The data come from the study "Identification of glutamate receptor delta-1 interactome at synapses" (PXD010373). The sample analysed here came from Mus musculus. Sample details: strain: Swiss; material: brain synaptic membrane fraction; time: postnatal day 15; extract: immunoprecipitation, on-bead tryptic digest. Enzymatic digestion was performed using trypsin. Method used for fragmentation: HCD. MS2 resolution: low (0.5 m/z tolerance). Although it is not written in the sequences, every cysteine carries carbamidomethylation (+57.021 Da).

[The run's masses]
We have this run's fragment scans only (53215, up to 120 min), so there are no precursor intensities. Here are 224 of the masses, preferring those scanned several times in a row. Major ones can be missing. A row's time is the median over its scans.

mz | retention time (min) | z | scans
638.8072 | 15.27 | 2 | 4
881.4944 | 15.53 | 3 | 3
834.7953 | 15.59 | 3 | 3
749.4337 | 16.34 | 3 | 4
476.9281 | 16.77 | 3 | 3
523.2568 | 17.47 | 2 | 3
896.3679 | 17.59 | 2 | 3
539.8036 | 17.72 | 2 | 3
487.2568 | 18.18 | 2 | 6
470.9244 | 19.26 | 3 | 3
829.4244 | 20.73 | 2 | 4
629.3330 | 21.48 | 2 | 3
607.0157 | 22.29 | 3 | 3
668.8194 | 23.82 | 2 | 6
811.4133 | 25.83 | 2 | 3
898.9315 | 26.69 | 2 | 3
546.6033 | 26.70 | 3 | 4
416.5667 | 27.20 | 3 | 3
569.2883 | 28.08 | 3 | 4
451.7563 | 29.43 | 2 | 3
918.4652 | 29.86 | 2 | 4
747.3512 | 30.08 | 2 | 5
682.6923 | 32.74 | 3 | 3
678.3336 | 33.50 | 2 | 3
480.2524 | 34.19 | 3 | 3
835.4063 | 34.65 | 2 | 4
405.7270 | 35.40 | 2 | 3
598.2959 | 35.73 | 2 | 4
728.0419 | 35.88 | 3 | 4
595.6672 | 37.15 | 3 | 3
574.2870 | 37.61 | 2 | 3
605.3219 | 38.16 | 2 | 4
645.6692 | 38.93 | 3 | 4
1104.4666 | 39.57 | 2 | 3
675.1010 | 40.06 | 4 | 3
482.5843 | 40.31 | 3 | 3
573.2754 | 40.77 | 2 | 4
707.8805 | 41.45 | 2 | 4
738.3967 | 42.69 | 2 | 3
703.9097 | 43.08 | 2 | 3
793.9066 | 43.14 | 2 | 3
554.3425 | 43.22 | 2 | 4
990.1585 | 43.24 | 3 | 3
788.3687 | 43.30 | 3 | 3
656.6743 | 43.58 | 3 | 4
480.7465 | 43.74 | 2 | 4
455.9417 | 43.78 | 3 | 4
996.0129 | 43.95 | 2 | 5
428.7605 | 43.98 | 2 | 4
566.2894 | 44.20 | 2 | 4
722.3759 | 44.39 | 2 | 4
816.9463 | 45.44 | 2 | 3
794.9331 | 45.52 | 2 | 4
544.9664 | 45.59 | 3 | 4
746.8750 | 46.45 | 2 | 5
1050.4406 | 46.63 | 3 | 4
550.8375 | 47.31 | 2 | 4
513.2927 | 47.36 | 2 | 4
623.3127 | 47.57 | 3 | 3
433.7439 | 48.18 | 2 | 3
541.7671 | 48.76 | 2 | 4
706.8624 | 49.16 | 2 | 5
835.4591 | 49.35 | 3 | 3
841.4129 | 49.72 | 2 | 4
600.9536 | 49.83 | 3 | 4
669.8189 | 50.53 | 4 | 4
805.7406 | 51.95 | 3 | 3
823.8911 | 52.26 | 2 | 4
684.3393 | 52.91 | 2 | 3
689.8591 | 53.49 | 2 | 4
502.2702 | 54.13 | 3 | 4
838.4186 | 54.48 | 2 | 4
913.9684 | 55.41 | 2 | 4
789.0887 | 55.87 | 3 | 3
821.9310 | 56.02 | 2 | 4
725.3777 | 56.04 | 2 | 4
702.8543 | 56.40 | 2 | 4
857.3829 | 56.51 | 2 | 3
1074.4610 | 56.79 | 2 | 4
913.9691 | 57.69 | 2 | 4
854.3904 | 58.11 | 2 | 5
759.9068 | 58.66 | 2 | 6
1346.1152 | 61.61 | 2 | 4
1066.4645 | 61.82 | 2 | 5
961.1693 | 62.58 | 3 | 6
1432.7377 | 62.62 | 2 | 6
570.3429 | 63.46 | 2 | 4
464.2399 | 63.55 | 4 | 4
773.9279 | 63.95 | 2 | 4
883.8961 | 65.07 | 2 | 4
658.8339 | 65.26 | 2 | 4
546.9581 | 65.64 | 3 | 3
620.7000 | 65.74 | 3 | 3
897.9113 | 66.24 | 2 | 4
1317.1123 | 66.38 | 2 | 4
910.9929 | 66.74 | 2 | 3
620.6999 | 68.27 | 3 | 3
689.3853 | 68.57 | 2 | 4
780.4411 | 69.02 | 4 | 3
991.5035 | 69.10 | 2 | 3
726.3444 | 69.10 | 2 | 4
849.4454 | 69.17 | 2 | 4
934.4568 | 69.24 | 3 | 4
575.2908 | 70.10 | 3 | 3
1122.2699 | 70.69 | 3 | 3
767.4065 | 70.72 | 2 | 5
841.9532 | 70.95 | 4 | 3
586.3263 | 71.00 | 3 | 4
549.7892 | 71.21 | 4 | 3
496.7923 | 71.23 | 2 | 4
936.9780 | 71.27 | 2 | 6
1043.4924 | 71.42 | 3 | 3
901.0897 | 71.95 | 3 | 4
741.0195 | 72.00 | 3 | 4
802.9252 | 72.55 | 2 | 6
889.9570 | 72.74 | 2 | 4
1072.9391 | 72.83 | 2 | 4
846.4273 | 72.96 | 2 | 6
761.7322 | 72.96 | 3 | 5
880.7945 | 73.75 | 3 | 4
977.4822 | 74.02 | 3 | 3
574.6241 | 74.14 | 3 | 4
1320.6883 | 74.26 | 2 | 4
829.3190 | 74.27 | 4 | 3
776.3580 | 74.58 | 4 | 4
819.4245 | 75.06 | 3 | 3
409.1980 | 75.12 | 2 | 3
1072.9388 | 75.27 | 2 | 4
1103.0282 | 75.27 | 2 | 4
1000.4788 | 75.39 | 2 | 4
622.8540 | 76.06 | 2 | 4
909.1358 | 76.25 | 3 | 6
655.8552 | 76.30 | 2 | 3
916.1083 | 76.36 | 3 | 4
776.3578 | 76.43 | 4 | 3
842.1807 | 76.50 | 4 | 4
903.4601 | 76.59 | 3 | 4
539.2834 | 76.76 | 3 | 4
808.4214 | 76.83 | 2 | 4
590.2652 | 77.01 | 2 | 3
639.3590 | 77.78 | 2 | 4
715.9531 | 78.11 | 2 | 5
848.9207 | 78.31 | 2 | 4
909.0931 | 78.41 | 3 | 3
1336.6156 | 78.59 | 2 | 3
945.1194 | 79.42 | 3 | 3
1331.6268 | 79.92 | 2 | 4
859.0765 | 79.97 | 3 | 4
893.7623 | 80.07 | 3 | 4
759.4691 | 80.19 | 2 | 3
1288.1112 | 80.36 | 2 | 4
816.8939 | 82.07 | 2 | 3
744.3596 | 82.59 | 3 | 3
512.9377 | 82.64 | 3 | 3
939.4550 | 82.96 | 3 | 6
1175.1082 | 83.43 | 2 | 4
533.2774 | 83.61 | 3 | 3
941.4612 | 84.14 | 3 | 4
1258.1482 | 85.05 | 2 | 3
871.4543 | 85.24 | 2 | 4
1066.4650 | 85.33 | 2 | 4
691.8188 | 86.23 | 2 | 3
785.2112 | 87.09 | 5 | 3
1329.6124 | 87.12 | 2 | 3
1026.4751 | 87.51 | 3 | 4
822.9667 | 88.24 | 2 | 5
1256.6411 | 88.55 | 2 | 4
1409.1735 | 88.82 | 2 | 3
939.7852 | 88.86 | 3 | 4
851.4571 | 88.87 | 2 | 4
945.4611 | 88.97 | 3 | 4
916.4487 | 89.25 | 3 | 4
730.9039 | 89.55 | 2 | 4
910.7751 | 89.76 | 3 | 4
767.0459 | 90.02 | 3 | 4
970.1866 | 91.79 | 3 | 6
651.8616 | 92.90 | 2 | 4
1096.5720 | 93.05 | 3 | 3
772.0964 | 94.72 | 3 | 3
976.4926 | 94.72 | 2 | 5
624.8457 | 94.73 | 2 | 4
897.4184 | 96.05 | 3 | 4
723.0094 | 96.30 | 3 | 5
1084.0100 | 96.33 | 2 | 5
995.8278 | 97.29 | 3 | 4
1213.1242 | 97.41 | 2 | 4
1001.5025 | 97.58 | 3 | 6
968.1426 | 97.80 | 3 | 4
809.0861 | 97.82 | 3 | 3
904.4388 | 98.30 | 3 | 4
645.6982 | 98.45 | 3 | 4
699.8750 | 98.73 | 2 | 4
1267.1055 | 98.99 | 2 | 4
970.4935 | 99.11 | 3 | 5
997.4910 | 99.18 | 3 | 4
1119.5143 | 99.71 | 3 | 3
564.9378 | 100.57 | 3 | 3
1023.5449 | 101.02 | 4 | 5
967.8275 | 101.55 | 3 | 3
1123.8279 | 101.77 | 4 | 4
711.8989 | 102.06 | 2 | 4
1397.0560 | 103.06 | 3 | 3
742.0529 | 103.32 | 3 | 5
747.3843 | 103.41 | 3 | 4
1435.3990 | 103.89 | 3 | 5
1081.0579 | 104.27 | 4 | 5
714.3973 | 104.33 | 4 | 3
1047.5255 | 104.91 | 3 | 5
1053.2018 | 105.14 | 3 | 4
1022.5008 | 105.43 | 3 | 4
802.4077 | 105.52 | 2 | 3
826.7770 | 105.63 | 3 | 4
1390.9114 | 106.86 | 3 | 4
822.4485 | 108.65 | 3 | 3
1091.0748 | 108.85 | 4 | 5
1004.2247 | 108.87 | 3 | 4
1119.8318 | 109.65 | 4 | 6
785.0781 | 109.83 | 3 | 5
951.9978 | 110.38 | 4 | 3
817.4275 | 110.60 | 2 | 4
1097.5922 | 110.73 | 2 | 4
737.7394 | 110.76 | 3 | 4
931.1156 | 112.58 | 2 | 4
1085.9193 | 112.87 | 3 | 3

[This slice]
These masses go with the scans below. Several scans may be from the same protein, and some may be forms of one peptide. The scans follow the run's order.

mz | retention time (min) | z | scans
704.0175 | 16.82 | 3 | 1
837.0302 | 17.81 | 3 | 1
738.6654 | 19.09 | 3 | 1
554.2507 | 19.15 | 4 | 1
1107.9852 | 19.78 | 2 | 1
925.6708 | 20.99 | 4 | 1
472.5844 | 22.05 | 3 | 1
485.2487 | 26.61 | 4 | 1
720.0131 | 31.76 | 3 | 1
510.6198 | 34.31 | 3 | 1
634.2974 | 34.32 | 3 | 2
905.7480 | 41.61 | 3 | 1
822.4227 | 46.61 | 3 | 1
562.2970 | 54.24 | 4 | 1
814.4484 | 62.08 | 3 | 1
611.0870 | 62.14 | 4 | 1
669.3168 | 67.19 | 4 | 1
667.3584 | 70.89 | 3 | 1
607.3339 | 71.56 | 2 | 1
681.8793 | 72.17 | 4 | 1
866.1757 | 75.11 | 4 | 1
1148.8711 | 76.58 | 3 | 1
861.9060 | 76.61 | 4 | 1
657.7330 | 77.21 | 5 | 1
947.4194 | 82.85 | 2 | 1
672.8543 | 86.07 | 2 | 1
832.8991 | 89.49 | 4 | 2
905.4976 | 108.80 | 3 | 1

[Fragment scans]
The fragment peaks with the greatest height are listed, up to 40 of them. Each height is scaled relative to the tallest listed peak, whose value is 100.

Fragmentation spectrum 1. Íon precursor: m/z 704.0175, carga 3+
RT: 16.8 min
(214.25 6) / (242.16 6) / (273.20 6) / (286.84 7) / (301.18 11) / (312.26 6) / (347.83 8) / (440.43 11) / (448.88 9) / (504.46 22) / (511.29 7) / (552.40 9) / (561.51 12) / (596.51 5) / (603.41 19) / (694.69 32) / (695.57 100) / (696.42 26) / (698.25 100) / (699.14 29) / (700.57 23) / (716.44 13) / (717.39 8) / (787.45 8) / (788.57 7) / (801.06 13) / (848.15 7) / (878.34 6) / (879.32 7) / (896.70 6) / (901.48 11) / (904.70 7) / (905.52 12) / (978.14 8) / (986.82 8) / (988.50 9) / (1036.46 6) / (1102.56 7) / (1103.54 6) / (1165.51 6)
Putative IDs:
* HYNHAAANQNSNAISNVRK at M+1 [firm]
Fragment ions: a2 (273.20); b2 (301.18); b5^2 (312.26); b6^2 (347.83); b8^2 (440.43); y12^3 (448.88); b9^2 (504.46); b10^2 (561.51); y5 (603.41); y6 (716.44); y6+i (717.39); y7 (787.45); y16^2 (848.15); b8 (879.32); y8 (901.48); y18^2 (986.82); y9 (988.50); y10 (1102.56)

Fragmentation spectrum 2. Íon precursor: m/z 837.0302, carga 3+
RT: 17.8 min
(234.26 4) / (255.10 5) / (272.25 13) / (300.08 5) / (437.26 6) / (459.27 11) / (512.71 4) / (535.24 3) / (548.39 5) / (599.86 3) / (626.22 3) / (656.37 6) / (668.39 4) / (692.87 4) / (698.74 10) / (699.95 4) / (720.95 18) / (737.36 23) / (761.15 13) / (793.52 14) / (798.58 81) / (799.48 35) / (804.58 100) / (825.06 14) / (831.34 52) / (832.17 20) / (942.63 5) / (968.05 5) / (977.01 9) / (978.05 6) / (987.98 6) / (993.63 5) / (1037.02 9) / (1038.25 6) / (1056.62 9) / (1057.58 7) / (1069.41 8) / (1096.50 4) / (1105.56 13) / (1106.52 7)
Putative IDs:
* WLHSGRGDDASEEGQNGSS[Phospho]PKSK [good]
Fragment ions: y2 (234.26); a2 (272.25); b2 (300.08); b3 (437.26); y4 (459.27); b9^2 (512.71); y10^2 (535.24); b10^2 (548.39); y5 (626.22); b12^2 (656.37); y13-H2O^2 (698.74); b13^2 (720.95); b6 (737.36); precursor-H3PO4^3 (804.58); precursor-H2O^3 (831.34); b18^2 (942.63); b19-H3PO4^2 (977.01); y20-H3PO4^2 (987.98); y19^2 (993.63); y20^2 (1037.02); y21-H3PO4^2 (1056.62); y10 (1069.41); y21-H2O^2 (1096.50); y21^2 (1105.56)

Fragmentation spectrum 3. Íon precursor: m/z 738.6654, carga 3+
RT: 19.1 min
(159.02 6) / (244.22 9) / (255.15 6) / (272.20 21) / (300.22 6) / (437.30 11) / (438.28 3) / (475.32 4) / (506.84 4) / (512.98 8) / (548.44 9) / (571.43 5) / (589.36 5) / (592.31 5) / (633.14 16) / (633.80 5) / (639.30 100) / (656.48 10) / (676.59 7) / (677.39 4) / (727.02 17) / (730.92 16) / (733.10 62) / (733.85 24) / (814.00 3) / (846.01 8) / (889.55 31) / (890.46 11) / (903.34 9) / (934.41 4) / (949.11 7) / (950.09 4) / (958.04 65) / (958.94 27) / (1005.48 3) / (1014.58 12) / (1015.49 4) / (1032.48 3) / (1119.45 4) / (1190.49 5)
Relative to scan 2, the neutral mass is about 295.09 Da lighter. Recurring here: scan 2's b2, b3, b9^2, b10^2 and b12^2. Moved by the same mass, divided by the ion's charge: that scan's y19^2 to 846.01 (y17^2 here), y20^2 to 889.55 (y18^2 here), y21^2 to 958.04 (y19^2 here).
Putative IDs:
* WLHSGRGDDASEEGQNGSSPK [firm]
Fragment ions: y2 (244.22); a2 (272.20); b2 (300.22); b3 (437.30); b3+i (438.28); y5 (475.32); b9^2 (512.98); b10^2 (548.44); y6-H2O (571.43); y6 (589.36); y19-H2O^3 (633.14); y19^3 (639.30); b12^2 (656.48); precursor-H2O^3 (733.10); y17^2 (846.01); y18^2 (889.55); y9 (903.34); y19-H2O^2 (949.11); y19^2 (958.04); y20-H2O^2 (1005.48); y20^2 (1014.58); y10 (1032.48); y11 (1119.45); y12 (1190.49)

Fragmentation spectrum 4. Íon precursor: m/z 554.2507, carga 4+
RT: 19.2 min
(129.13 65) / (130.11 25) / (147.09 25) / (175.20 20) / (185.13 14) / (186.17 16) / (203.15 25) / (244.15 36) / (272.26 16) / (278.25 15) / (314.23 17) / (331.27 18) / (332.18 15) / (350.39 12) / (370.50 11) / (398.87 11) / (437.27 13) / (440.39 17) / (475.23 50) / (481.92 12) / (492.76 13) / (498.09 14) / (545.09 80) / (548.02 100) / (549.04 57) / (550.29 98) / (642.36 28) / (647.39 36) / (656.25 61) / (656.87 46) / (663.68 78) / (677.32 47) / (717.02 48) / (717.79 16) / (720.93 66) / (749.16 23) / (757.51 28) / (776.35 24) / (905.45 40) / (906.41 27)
The same neutral mass as scan 3, in a different charge state and at about the same time. The peaks in common include that scan's b3, b10^2, b12^2, y2 and y5.
Putative IDs:
* WLHSGRGDDASEEGQNGSSPK [firm]
Fragment ions: y1-H2O (129.13); y1 (147.09); y2 (244.15); a2 (272.26); y3-NH3 (314.23); y3 (331.27); b3 (437.27); y5 (475.23); b10^2 (548.02); b12-H2O^2 (647.39); b12^2 (656.25); b13^2 (720.93); b14^2 (749.16); b7-H2O (776.35)

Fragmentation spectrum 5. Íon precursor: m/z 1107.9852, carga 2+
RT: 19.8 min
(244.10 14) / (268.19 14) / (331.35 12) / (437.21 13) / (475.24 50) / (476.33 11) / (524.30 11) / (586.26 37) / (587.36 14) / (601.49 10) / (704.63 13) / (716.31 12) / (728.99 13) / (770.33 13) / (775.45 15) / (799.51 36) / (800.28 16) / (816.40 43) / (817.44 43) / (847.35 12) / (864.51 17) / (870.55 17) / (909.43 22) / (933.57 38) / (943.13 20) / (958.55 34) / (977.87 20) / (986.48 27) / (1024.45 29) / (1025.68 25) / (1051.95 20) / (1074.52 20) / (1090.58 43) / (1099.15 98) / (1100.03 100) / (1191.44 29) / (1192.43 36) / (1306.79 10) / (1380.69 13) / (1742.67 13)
Relative to scan 3, the neutral mass is about 0.98 Da heavier. Recurring here: scan 3's b3, y2 and y5.
Putative IDs:
* WLHSGRGDDASEEGQN[Deamidated]GSSPK [good]
Fragment ions: y2 (244.10); y3 (331.35); b3 (437.21); y5 (475.24); y5+i (476.33); b4 (524.30); y8 (775.45); b8 (909.43); b18^2 (943.13); y19^2 (958.55); b19^2 (986.48); b9 (1024.45); precursor-H2O^2 (1099.15); y12 (1191.44)

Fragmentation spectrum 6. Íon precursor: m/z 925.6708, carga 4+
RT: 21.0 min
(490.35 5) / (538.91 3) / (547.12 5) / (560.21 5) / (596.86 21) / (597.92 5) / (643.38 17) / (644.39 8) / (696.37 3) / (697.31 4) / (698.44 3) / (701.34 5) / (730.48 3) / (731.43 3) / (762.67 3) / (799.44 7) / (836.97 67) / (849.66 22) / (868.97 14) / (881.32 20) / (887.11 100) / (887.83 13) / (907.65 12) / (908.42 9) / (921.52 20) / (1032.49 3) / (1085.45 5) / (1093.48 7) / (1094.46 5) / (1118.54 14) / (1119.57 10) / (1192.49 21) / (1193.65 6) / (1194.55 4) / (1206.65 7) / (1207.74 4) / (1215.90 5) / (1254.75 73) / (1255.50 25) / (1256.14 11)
Putative IDs:
* RGSNASQYDNVPGGESEHGASAEEGPERTHPHSPR [tentative]
Fragment ions: b9^2 (490.35); b11^2 (596.86); b7 (701.34); y6 (730.48); y24^3 (836.97); precursor-H2O^4 (921.52); b10 (1093.48); b10+i (1094.46); b11 (1192.49); b11+i (1193.65); y24^2 (1254.75)

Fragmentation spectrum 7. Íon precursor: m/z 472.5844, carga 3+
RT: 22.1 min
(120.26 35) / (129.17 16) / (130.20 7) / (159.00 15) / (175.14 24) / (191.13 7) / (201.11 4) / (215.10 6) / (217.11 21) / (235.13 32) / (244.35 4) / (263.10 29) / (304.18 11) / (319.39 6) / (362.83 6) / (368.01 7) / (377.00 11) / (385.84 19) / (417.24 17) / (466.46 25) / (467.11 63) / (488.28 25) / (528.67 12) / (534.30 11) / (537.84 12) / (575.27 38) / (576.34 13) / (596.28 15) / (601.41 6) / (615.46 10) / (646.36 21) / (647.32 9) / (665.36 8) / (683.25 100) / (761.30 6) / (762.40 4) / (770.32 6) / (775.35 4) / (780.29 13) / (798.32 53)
Putative IDs:
* WRKPSDASAIER [firm]
Fragment ions: y1 (175.14); y2 (304.18); b6^2 (385.84); y3 (417.24); y4 (488.28); y5 (575.27); y5+i (576.34); y11^2 (615.46); y6 (646.36); y6+i (647.32); y7 (761.30); b6 (770.32)

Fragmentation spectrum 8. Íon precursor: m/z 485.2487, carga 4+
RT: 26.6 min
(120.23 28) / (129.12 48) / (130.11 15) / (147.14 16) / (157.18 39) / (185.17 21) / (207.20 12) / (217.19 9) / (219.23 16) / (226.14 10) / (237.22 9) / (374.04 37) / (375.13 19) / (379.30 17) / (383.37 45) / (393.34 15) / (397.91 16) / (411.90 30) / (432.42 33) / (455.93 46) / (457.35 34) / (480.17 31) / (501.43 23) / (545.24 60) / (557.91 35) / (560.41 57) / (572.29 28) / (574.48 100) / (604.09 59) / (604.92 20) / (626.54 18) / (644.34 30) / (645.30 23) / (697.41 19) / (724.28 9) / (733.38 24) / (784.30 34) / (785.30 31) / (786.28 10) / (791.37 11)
Putative IDs:
* GATDRHFAGPHFVAVNNK [firm]
Fragment ions: b2 (129.12); y1 (147.14); y3 (375.13); b11^3 (383.37); b7^2 (393.34); b12^3 (432.42); b9^2 (457.35); y13^3 (480.17); y5 (545.24); b11^2 (574.48); y16^3 (604.09); y6 (644.34); b13^2 (697.41); b14-NH3^2 or b14-H2O^2 (724.28); y7 (791.37)

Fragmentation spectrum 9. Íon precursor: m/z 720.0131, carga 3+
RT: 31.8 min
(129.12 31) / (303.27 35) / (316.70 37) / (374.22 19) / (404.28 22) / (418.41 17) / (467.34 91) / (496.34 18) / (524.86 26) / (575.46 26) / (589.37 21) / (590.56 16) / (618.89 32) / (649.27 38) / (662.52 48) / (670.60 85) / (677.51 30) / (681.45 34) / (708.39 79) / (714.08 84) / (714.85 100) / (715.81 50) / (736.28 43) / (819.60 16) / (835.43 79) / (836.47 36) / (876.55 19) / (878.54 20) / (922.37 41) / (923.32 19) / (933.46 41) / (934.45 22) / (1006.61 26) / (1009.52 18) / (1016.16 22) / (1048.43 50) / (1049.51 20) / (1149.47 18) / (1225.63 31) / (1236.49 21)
Putative IDs:
* TRLYDSVSSTDGEDSLERK [firm]
Fragment ions: y1-H2O (129.12); y2 (303.27); y5^2 (316.70); y6^2 (374.22); b7^2 (418.41); y8^2 (467.34); b9-H2O^2 (496.34); y9^2 (524.86); y10^2 (575.46); y11^2 (618.89); b5 (649.27); y12^2 (662.52); a6 (708.39); precursor-H2O^3 (714.08); b6 (736.28); b7 (835.43); b7+i (836.47); y7 (876.55); b8 (922.37); b8+i (923.32); y8 (933.46); y8+i (934.45); b18^2 (1006.61); b9 (1009.52); y9 (1048.43); y9+i (1049.51); y10 (1149.47); b11 (1225.63); y11 (1236.49)

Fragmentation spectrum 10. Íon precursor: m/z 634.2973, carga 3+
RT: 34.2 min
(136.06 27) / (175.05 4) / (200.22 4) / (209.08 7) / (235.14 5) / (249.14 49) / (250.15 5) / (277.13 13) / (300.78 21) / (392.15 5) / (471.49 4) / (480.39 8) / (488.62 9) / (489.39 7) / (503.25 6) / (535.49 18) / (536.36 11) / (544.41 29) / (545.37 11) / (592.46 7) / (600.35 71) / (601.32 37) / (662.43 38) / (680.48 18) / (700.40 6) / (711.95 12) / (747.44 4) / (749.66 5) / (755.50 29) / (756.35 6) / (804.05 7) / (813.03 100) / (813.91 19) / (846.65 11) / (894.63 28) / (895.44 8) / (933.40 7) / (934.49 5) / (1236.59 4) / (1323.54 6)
Relative to scan 9, this peptide measures about 257.15 Da lighter. The peaks in common include that scan's y8, y11 and y12^2. Moved by the same mass: scan 9's b5 to 392.15 (b3 here).
Putative IDs:
* LYDSVSSTDGEDSLERK [firm]
Fragment ions: imm Y (136.06); a2 (249.14); b2 (277.13); b3 (392.15); y12^2 (662.43); y13^2 (711.95); y6 (747.44); y14^2 (755.50); y15-H2O^2 (804.05); y15^2 (813.03); y16^2 (894.63); y8 (933.40); y8+i (934.49); y11 (1236.59); y12 (1323.54)

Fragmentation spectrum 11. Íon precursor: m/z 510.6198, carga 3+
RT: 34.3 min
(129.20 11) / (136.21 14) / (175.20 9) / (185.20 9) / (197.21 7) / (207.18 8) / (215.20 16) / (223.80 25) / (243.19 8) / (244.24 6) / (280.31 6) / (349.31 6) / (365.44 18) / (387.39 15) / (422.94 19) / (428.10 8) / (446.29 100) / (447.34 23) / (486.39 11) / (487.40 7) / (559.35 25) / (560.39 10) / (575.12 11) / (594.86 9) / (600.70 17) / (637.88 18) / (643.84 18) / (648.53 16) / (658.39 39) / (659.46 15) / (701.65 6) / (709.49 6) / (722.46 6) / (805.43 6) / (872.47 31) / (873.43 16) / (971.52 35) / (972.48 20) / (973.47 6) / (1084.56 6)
Putative IDs:
* AYSRPTPVVLPSSR [firm]
Fragment ions: imm Y (136.21); y1 or y3^2 (175.20); a2 (207.18); y4^2 (223.80); y5^2 (280.31); y3 (349.31); b7^2 (387.39); y4 (446.29); y4+i (447.34); b9^2 (486.39); y5 (559.35); y5+i (560.39); y12^2 (648.53); y6 (658.39); y6+i (659.46); b8 (872.47); b8+i (873.43); b9 (971.52); b9+i (972.48); b10 (1084.56)

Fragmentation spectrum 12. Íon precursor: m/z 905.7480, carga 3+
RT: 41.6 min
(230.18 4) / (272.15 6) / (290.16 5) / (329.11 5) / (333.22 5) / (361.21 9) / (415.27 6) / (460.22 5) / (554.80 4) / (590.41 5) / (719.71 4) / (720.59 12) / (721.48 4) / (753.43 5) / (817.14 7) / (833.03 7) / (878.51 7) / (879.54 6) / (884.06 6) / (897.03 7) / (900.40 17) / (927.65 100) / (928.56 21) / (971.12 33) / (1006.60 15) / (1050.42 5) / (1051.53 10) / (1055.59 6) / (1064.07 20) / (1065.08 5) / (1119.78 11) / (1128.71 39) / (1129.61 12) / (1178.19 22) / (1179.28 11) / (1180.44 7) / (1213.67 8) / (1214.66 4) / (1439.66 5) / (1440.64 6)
Putative IDs:
* MSAAVEDASPPGYPYAGPSPSAHHYR [good]
Fragment ions: b3-H2O (272.15); b3 (290.16); b4 (361.21); b5 (460.22); y10^2 (554.80); y11^2 (590.41); y13^2 (720.59); y6-NH3 (753.43); y17^2 (927.65); y18^2 (971.12); y19^2 (1006.60); y9 (1051.53); y20^2 (1064.07); y21-H2O^2 (1119.78); y21^2 (1128.71); y22^2 (1178.19); y23^2 (1213.67); y13 (1439.66); y13+i (1440.64)

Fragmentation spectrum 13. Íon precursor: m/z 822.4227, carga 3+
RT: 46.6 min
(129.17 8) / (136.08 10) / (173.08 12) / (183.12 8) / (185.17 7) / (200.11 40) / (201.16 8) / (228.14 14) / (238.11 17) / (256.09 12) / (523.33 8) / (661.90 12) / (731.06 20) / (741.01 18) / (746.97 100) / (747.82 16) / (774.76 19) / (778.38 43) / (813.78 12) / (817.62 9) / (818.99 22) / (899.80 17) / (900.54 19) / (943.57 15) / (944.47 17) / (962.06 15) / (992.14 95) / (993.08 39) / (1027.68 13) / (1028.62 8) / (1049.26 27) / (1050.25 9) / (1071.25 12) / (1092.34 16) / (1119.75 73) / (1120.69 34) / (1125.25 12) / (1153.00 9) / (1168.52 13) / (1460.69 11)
Putative IDs:
* NLPSAPSPLQPSPETQVSDKTGSK [good]
Fragment ions: y1-H2O (129.17); a2 (200.11); b2 (228.14); y19^3 (661.90); y14^2 (731.06); y22^3 (746.97); y17^2 (899.80); y18^2 (943.57); y19^2 (992.14); y20^2 (1027.68); y21^2 (1071.25); y22^2 (1119.75); y14 (1460.69)

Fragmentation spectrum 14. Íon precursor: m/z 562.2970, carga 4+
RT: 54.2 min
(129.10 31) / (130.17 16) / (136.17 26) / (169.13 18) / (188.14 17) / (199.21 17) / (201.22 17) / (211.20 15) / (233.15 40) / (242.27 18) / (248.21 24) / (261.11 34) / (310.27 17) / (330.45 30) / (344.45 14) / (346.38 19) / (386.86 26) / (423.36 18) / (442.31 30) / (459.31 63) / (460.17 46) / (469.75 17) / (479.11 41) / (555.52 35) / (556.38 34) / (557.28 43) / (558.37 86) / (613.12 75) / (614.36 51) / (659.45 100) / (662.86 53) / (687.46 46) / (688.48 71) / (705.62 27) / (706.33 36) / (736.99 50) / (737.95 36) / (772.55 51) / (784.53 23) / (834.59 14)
Putative IDs:
* MEEEIRQQSDEVLTVIKAK [good]
Fragment ions: y1-H2O (129.10); y2-NH3 (201.22); a2 (233.15); b2 (261.11); y6^2 (330.45); y3 (346.38); y7^2 (386.86); y4 (459.31); y5 (558.37); y6 (659.45); y17^3 (662.86); b11^2 (688.48); y7 (772.55)

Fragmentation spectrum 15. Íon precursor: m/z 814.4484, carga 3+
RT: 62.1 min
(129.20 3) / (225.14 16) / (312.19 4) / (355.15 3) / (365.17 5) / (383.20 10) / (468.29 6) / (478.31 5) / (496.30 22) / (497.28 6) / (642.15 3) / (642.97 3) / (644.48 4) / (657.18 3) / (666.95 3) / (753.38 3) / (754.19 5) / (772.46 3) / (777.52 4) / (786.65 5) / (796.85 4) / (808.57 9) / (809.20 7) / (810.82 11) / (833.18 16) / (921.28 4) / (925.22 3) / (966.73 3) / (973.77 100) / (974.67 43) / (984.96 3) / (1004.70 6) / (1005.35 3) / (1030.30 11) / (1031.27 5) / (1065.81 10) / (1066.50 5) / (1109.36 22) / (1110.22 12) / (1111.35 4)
Putative IDs:
* SHSALPALPVAIPGSAETRLPNSR [good]
Fragment ions: b2 (225.14); b3 (312.19); b4-H2O (365.17); b4 (383.20); a5 (468.29); b5-H2O (478.31); b5 (496.30); b5+i (497.28); b8 (777.52); precursor-H2O^3 (808.57); y16^2 (833.18); y18^2 (925.22); y19^2 (973.77); y20^2 (1030.30); y21^2 (1065.81); y22^2 (1109.36)

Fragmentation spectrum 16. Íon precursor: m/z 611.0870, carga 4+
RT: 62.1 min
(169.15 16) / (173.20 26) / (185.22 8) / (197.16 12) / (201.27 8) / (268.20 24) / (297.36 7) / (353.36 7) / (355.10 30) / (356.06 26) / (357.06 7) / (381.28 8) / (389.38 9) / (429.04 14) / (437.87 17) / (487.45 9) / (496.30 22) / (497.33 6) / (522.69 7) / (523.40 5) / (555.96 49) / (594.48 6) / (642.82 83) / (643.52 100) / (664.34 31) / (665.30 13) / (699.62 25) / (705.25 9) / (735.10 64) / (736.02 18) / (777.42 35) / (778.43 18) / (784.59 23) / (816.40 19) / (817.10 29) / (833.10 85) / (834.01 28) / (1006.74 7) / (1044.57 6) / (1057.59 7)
The same neutral mass as scan 15, at another charge and at about the same time. Shared peaks include that scan's b5, b8 and y16^2.
Putative IDs:
* SHSALPALPVAIPGSAETRLPNSR [good]
Fragment ions: a2 (197.16); b6^2 (297.36); a4 (355.10); b8^2 (389.38); y12^3 or b9-H2O^2 (429.04); b9^2 (437.87); b10^2 (487.45); b5 (496.30); b5+i (497.33); y16^3 (555.96); y11^2 (594.48); y12^2 (642.82); b7 (664.34); b7+i (665.30); y13^2 (699.62); y14^2 (735.10); b8 (777.42); b8+i (778.43); y15^2 (784.59); y16^2 (833.10); b11 (1044.57)

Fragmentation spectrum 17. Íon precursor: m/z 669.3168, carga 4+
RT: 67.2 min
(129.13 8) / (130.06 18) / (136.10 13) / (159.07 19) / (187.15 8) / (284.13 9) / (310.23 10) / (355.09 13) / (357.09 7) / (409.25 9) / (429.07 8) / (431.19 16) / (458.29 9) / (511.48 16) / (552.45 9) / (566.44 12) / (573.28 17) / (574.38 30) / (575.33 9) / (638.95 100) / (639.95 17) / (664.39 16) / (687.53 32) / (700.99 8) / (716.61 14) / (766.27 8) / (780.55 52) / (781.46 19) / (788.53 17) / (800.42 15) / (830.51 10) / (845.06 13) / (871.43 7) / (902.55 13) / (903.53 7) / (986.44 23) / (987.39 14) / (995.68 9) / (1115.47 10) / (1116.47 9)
Putative IDs:
* YDRGREGAEIEPWEDADYLVYK [good]
Fragment ions: y1-H2O (129.13); y1-NH3 (130.06); imm Y (136.10); imm W (159.07); y2 (310.23); y3 (409.25); b10^2 (574.38); b11^2 (638.95); b12^2 (687.53); b13^2 (780.55); y6 (800.42); b14^2 (845.06); y7 (871.43); b15^2 (902.55); y8 (986.44); y8+i (987.39); b17^2 (995.68); y9 (1115.47); y9+i (1116.47)

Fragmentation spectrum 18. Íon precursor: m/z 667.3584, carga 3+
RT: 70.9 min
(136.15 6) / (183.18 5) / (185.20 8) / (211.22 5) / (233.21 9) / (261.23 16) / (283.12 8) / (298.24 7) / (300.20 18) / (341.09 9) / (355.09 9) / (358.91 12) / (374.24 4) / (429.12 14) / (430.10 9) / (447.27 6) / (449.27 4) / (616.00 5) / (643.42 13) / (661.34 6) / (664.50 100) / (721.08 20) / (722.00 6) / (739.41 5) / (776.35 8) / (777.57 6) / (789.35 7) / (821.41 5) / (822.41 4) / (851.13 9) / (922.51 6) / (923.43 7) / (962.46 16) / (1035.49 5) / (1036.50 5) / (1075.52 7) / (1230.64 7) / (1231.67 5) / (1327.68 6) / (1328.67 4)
Putative IDs:
* NGQFILPPVDYLPENRK [good]
Fragment ions: imm Y (136.15); b3-NH3 (283.12); b3 (300.20); b4-H2O (429.12); b4 (447.27); y10^2 (616.00); y5 (643.42); y11^2 (664.50); y12^2 (721.08); y6-NH3 (739.41); y14^2 (851.13); y10 (1230.64); y10+i (1231.67); y11 (1327.68); y11+i (1328.67)

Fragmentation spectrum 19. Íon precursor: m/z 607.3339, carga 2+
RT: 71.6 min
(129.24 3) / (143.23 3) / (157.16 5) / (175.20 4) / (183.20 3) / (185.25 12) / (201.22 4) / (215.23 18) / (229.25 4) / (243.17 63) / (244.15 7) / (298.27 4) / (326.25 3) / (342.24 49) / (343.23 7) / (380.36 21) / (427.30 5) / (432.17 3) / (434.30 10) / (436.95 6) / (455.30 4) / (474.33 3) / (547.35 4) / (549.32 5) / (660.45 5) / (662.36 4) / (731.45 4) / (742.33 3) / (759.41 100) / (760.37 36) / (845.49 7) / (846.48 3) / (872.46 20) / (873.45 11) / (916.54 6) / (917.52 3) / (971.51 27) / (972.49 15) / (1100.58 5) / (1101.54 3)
Putative IDs:
* IEVLPIDMGAR [firm]
Fragment ions: y1-H2O (157.16); y1 (175.20); a2 (215.23); y2-NH3 (229.25); b2 (243.17); b3 (342.24); y7^2 (380.36); a4 (427.30); y4 (434.30); y8^2 (436.95); b4 (455.30); y5 (549.32); y6 (662.36); y7-NH3 (742.33); y7 (759.41); y7+i (760.37); y8 (872.46); y8+i (873.45); y9 (971.51); y9+i (972.49); y10 (1100.58); y10+i (1101.54)

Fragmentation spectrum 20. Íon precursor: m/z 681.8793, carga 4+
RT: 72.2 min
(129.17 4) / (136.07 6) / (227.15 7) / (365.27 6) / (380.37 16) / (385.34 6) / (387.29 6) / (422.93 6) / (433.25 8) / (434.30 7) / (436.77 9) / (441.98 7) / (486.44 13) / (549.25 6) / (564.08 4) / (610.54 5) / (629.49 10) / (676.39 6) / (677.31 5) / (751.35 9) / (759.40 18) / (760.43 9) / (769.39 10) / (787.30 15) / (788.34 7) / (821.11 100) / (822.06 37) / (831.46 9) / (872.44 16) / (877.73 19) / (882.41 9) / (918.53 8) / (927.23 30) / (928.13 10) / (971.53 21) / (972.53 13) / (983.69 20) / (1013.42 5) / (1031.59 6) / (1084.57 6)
Compared with scan 11, this peptide measures about 1194.65 Da heavier. Shared peaks include that scan's b7^2 and b10. Shifted by that mass, divided by the ion's charge: scan 11's y4^2 to 821.11 (y15^2 here).
Putative IDs:
* AYSRPTPVVLPSSRIEVLPIDMGAR [good]
Fragment ions: imm Y (136.07); y7^2 (380.37); b7^2 (387.29); b8^2 or y8^2 (436.77); y5 (549.25); b6 (676.39); y7 (759.40); y7+i (760.43); y15^2 (821.11); y8 or b8 (872.44); y16^2 or b16^2 (877.73); y17^2 or b17^2 (927.23); y9 or b9 (971.53); b18^2 (983.69); b10 (1084.57)

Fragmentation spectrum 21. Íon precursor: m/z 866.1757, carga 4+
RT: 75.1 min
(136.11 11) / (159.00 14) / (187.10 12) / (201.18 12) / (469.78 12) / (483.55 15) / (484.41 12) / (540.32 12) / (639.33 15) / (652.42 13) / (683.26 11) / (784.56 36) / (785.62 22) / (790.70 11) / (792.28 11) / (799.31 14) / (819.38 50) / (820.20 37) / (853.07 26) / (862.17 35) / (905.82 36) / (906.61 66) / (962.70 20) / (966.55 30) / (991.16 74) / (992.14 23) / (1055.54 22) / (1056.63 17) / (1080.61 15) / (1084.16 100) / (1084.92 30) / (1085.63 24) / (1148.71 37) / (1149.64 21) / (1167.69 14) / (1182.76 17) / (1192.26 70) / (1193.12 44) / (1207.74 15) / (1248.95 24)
Putative IDs:
* GIREPVSVGALSEGEGLGADGPEQKEDTFDVFR [good]
Fragment ions: b11^2 (540.32); b6 (652.42); y5 (683.26); y6 or y13^2 (784.56); y16^2 (905.82); y17^2 (962.70); b10 (966.55); y18^2 (991.16); y19^2 (1055.54); b23-H2O^2 (1080.61); y20^2 (1084.16); y21^2 (1148.71); y22^2 (1192.26); y23^2 (1248.95)

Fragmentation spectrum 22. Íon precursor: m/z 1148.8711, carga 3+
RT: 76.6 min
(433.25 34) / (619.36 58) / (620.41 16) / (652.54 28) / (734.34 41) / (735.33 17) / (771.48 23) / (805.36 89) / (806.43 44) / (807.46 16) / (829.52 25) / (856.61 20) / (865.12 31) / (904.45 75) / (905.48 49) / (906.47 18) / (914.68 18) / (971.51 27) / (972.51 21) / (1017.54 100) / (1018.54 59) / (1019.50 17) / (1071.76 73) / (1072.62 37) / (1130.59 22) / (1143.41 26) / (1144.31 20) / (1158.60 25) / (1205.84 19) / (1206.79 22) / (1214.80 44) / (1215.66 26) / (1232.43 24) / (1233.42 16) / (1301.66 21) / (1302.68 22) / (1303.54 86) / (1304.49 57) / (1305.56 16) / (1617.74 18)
Putative IDs:
* FGSHGEGNGQFNAPTGVAVDSNGNIIVADWGNSR [good]
Fragment ions: y4 (433.25); y5 (619.36); y5+i (620.41); b13^2 (652.54); y6 (734.34); y6+i (735.33); y7 (805.36); y7+i (806.43); b17^2 (829.52); b18^2 (865.12); y8 (904.45); y8+i (905.48); b19^2 (914.68); b10 (971.51); y9 (1017.54); y9+i (1018.54); y21^2 (1071.76); y10 (1130.59); b25-H2O^2 (1205.84); b25^2 (1214.80); b12 (1232.43); b12+i (1233.42); y12 (1301.66); b13 (1303.54); b13+i (1304.49); y15 (1617.74)

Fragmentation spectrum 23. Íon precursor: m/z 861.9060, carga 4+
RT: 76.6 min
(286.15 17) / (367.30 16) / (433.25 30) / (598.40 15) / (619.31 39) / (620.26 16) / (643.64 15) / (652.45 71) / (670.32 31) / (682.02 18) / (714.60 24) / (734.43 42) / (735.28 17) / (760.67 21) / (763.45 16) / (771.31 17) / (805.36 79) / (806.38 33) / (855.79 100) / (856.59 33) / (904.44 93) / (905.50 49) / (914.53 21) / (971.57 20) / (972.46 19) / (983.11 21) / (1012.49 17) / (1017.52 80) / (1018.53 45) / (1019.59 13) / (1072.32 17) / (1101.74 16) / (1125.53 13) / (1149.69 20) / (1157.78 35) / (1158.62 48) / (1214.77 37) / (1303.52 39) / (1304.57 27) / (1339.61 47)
The same neutral mass as scan 22, at another charge and at about the same time. Recurring here: scan 22's b19^2, b25^2, y4, y5, y6, y7, y8 and y9.
Putative IDs:
* FGSHGEGNGQFNAPTGVAVDSNGNIIVADWGNSR [good]
Fragment ions: y4 (433.25); y5 (619.31); y5+i (620.26); b13^2 (652.45); y6 (734.43); y6+i (735.28); y7 (805.36); y7+i (806.38); y8 (904.44); y8+i (905.50); b19^2 (914.53); y9 (1017.52); y9+i (1018.53); b24^2 (1157.78); b25^2 (1214.77); b13 (1303.52); b13+i (1304.57)

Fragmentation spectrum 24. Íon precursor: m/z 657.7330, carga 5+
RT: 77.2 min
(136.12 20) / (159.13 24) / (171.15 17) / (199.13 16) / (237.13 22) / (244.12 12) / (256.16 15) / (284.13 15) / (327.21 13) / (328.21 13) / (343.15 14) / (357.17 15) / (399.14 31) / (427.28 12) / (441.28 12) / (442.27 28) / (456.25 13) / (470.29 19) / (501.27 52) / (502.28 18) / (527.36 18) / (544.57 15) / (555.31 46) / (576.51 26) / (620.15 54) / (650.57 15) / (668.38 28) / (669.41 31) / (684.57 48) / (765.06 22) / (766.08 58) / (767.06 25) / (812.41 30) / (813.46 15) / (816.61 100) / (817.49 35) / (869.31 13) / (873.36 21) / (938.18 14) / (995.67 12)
Putative IDs:
* VVQDLIPWDAGTDSGVTYESPNKPTIPQEK [firm]
Fragment ions: imm Y (136.12); imm W (159.13); a2 (171.15); b2 (199.13); b3 (327.21); b4 (442.27); y4 (501.27); y4+i (502.28); b5 (555.31); y10^2 (576.51); b6 (668.38); y12^2 (684.57); y13^2 (766.08); y7 (812.41); y7+i (813.46); y14^2 (816.61); y24^3 (873.36); y17^2 (938.18); y18^2 (995.67)

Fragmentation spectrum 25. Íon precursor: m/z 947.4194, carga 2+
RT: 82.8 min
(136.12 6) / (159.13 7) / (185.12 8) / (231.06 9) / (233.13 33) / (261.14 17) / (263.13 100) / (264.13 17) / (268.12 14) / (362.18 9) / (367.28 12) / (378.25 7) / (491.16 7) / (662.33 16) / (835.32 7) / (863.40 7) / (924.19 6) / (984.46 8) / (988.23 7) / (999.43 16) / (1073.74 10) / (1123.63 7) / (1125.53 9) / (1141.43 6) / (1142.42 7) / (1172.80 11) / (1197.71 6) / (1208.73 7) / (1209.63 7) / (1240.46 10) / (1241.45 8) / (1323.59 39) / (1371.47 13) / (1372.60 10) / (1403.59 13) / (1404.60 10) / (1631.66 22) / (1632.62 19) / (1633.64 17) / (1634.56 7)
Putative IDs:
* FITEYDNSARDFGDPF [firm]
Fragment ions: imm Y (136.12); a2 (233.13); b2 (261.14); y2 (263.13); b3 (362.18); y3 (378.25); b4 (491.16); y7-H2O (835.32); y10 (1125.53); b10 (1197.71); y11 (1240.46); y11+i (1241.45); y12 (1403.59); y12+i (1404.60); b14 (1631.66); b14+i (1632.62); y14 (1633.64); y14+i (1634.56)

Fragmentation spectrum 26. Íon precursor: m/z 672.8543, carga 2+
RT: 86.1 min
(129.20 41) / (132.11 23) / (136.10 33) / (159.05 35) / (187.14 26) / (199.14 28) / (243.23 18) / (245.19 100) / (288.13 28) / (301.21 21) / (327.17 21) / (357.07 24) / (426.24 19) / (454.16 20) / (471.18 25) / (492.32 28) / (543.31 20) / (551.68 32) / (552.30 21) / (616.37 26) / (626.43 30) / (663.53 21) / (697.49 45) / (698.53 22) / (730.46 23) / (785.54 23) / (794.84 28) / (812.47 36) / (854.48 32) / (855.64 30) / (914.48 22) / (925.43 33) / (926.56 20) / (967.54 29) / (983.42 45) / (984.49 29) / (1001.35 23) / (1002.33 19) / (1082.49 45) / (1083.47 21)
Putative IDs:
* NGEGLSVQESVLL [firm]
Fragment ions: y1 (132.11); y2 (245.19); b3 (301.21); b5-NH3 (454.16); b5 (471.18); b8 (785.54); b9 (914.48); b10-H2O (983.42); b10 (1001.35); b11-H2O (1082.49)

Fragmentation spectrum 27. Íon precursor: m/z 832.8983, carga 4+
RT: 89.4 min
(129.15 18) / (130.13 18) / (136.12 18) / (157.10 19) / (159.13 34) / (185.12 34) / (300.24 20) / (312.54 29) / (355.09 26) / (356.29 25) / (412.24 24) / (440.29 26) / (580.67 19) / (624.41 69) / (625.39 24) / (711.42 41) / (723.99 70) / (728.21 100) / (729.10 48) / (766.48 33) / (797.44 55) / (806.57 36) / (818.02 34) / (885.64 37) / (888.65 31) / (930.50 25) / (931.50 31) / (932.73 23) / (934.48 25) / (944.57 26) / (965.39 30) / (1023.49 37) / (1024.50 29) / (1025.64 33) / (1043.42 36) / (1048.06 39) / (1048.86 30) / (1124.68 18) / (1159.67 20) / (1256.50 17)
Putative IDs:
* LLEQAHAPWLWDAWGPDSPSDSSASPSPAPR [good]
Fragment ions: y1-H2O (157.10); imm W (159.13); y4 (440.29); b10^2 (580.67); y6 (624.41); y6+i (625.39); y7 (711.42); b13^2 (766.48); y17^2 (806.57); b10 (1159.67)

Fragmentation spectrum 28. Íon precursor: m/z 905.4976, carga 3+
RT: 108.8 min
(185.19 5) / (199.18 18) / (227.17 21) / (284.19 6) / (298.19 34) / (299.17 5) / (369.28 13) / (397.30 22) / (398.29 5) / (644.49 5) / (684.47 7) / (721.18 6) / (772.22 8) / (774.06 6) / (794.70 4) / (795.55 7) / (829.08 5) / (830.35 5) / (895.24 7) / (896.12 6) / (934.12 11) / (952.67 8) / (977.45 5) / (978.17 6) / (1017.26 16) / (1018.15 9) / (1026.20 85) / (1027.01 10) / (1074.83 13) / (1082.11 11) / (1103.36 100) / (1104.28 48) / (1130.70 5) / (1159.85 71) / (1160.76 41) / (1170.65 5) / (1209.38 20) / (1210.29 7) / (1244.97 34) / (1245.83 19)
Putative IDs:
* LIAVIGDEDTVTGFLLGGIGELNKNR [good]
Fragment ions: a2 or b4^2 (199.18); b2 (227.17); b3 (298.19); a4 (369.28); b4 (397.30); b4+i (398.29); y5 (644.49); y17^2 (895.24); b19-H2O^2 (934.12); y18^2 (952.67); y19^2 (1017.26); y20^2 (1074.83); y21^2 (1103.36); y22^2 (1159.85); y11 (1170.65); y23^2 (1209.38); y24^2 (1244.97)

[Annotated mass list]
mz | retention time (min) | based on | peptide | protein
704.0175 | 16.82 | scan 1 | HYNHAAANQNSNAISNVRK at M+1 | Usp6nl
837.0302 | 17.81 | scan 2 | WLHSGRGDDASEEGQNGSS[Phospho]PKSK | Add1
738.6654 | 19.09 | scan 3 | WLHSGRGDDASEEGQNGSSPK | Add1
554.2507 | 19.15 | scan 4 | WLHSGRGDDASEEGQNGSSPK | Add1
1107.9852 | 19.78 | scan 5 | WLHSGRGDDASEEGQN[Deamidated]GSSPK | Add1
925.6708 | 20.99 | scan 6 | RGSNASQYDNVPGGESEHGASAEEGPERTHPHSPR (uncertain) | Usp6nl, if the peptide is right
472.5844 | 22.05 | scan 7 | WRKPSDASAIER | Usp6nl
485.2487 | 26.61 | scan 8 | GATDRHFAGPHFVAVNNK | Trim3
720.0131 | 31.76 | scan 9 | TRLYDSVSSTDGEDSLERK | Ppp1r9a
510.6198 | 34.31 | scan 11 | AYSRPTPVVLPSSR | Usp6nl
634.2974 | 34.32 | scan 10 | LYDSVSSTDGEDSLERK | Ppp1r9a
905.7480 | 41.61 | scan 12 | MSAAVEDASPPGYPYAGPSPSAHHYR | Usp6nl
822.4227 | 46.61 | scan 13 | NLPSAPSPLQPSPETQVSDKTGSK | Ppp1r9a
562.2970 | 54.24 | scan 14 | MEEEIRQQSDEVLTVIKAK | Spon1
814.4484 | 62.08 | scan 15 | SHSALPALPVAIPGSAETRLPNSR | Usp6nl
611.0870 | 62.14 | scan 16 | SHSALPALPVAIPGSAETRLPNSR | Usp6nl
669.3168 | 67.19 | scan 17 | YDRGREGAEIEPWEDADYLVYK | Usp6nl
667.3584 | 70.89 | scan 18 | NGQFILPPVDYLPENRK | Usp6nl
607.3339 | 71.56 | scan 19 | IEVLPIDMGAR | Usp6nl
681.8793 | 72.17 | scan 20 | AYSRPTPVVLPSSRIEVLPIDMGAR | Usp6nl
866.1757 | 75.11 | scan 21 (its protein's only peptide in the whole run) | GIREPVSVGALSEGEGLGADGPEQKEDTFDVFR | Sugp2 (rests on one peptide)
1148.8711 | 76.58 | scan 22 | FGSHGEGNGQFNAPTGVAVDSNGNIIVADWGNSR | Trim3
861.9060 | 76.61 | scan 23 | FGSHGEGNGQFNAPTGVAVDSNGNIIVADWGNSR | Trim3
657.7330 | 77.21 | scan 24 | VVQDLIPWDAGTDSGVTYESPNKPTIPQEK | Spon1
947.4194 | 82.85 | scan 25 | FITEYDNSARDFGDPF | Pphln1
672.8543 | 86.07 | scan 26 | NGEGLSVQESVLL | Usp6nl
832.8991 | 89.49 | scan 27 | LLEQAHAPWLWDAWGPDSPSDSSASPSPAPR | Ccsap
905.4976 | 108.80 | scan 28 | LIAVIGDEDTVTGFLLGGIGELNKNR | Atp6v1f

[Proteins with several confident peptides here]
- Scans 1, 7, 11, 12, 15, 16, 17, 18, 19, 20 and 26: 10 peptides of USP6 N-terminal-like protein (Usp6nl, Q80XC3). These scans cover residues 22-43, 461-479, 485-496, 506-529, 673-697, 707-723 and 781-819 of its 819 residues. Scan 6 may belong here too.
- Scans 2, 3, 4 and 5: 2 peptides of Alpha-adducin (Add1, Q9QYC0). These scans cover residues 447-469 of its 735 residues.
- Scans 8, 22 and 23: 2 peptides of Tripartite motif-containing protein 3 (Trim3, Q9R1R2). These scans cover residues 616-633 and 659-692 of its 744 residues.
- Scans 9, 10 and 13: 3 peptides of Neurabin-1 (Ppp1r9a, H3BJD6). These scans cover residues 902-920 and 1102-1125 of its 1292 residues.
- Scans 14 and 24: 2 peptides of Spondin-1 (Spon1, Q8VCC9). These scans cover residues 268-286 and 346-375 of its 807 residues.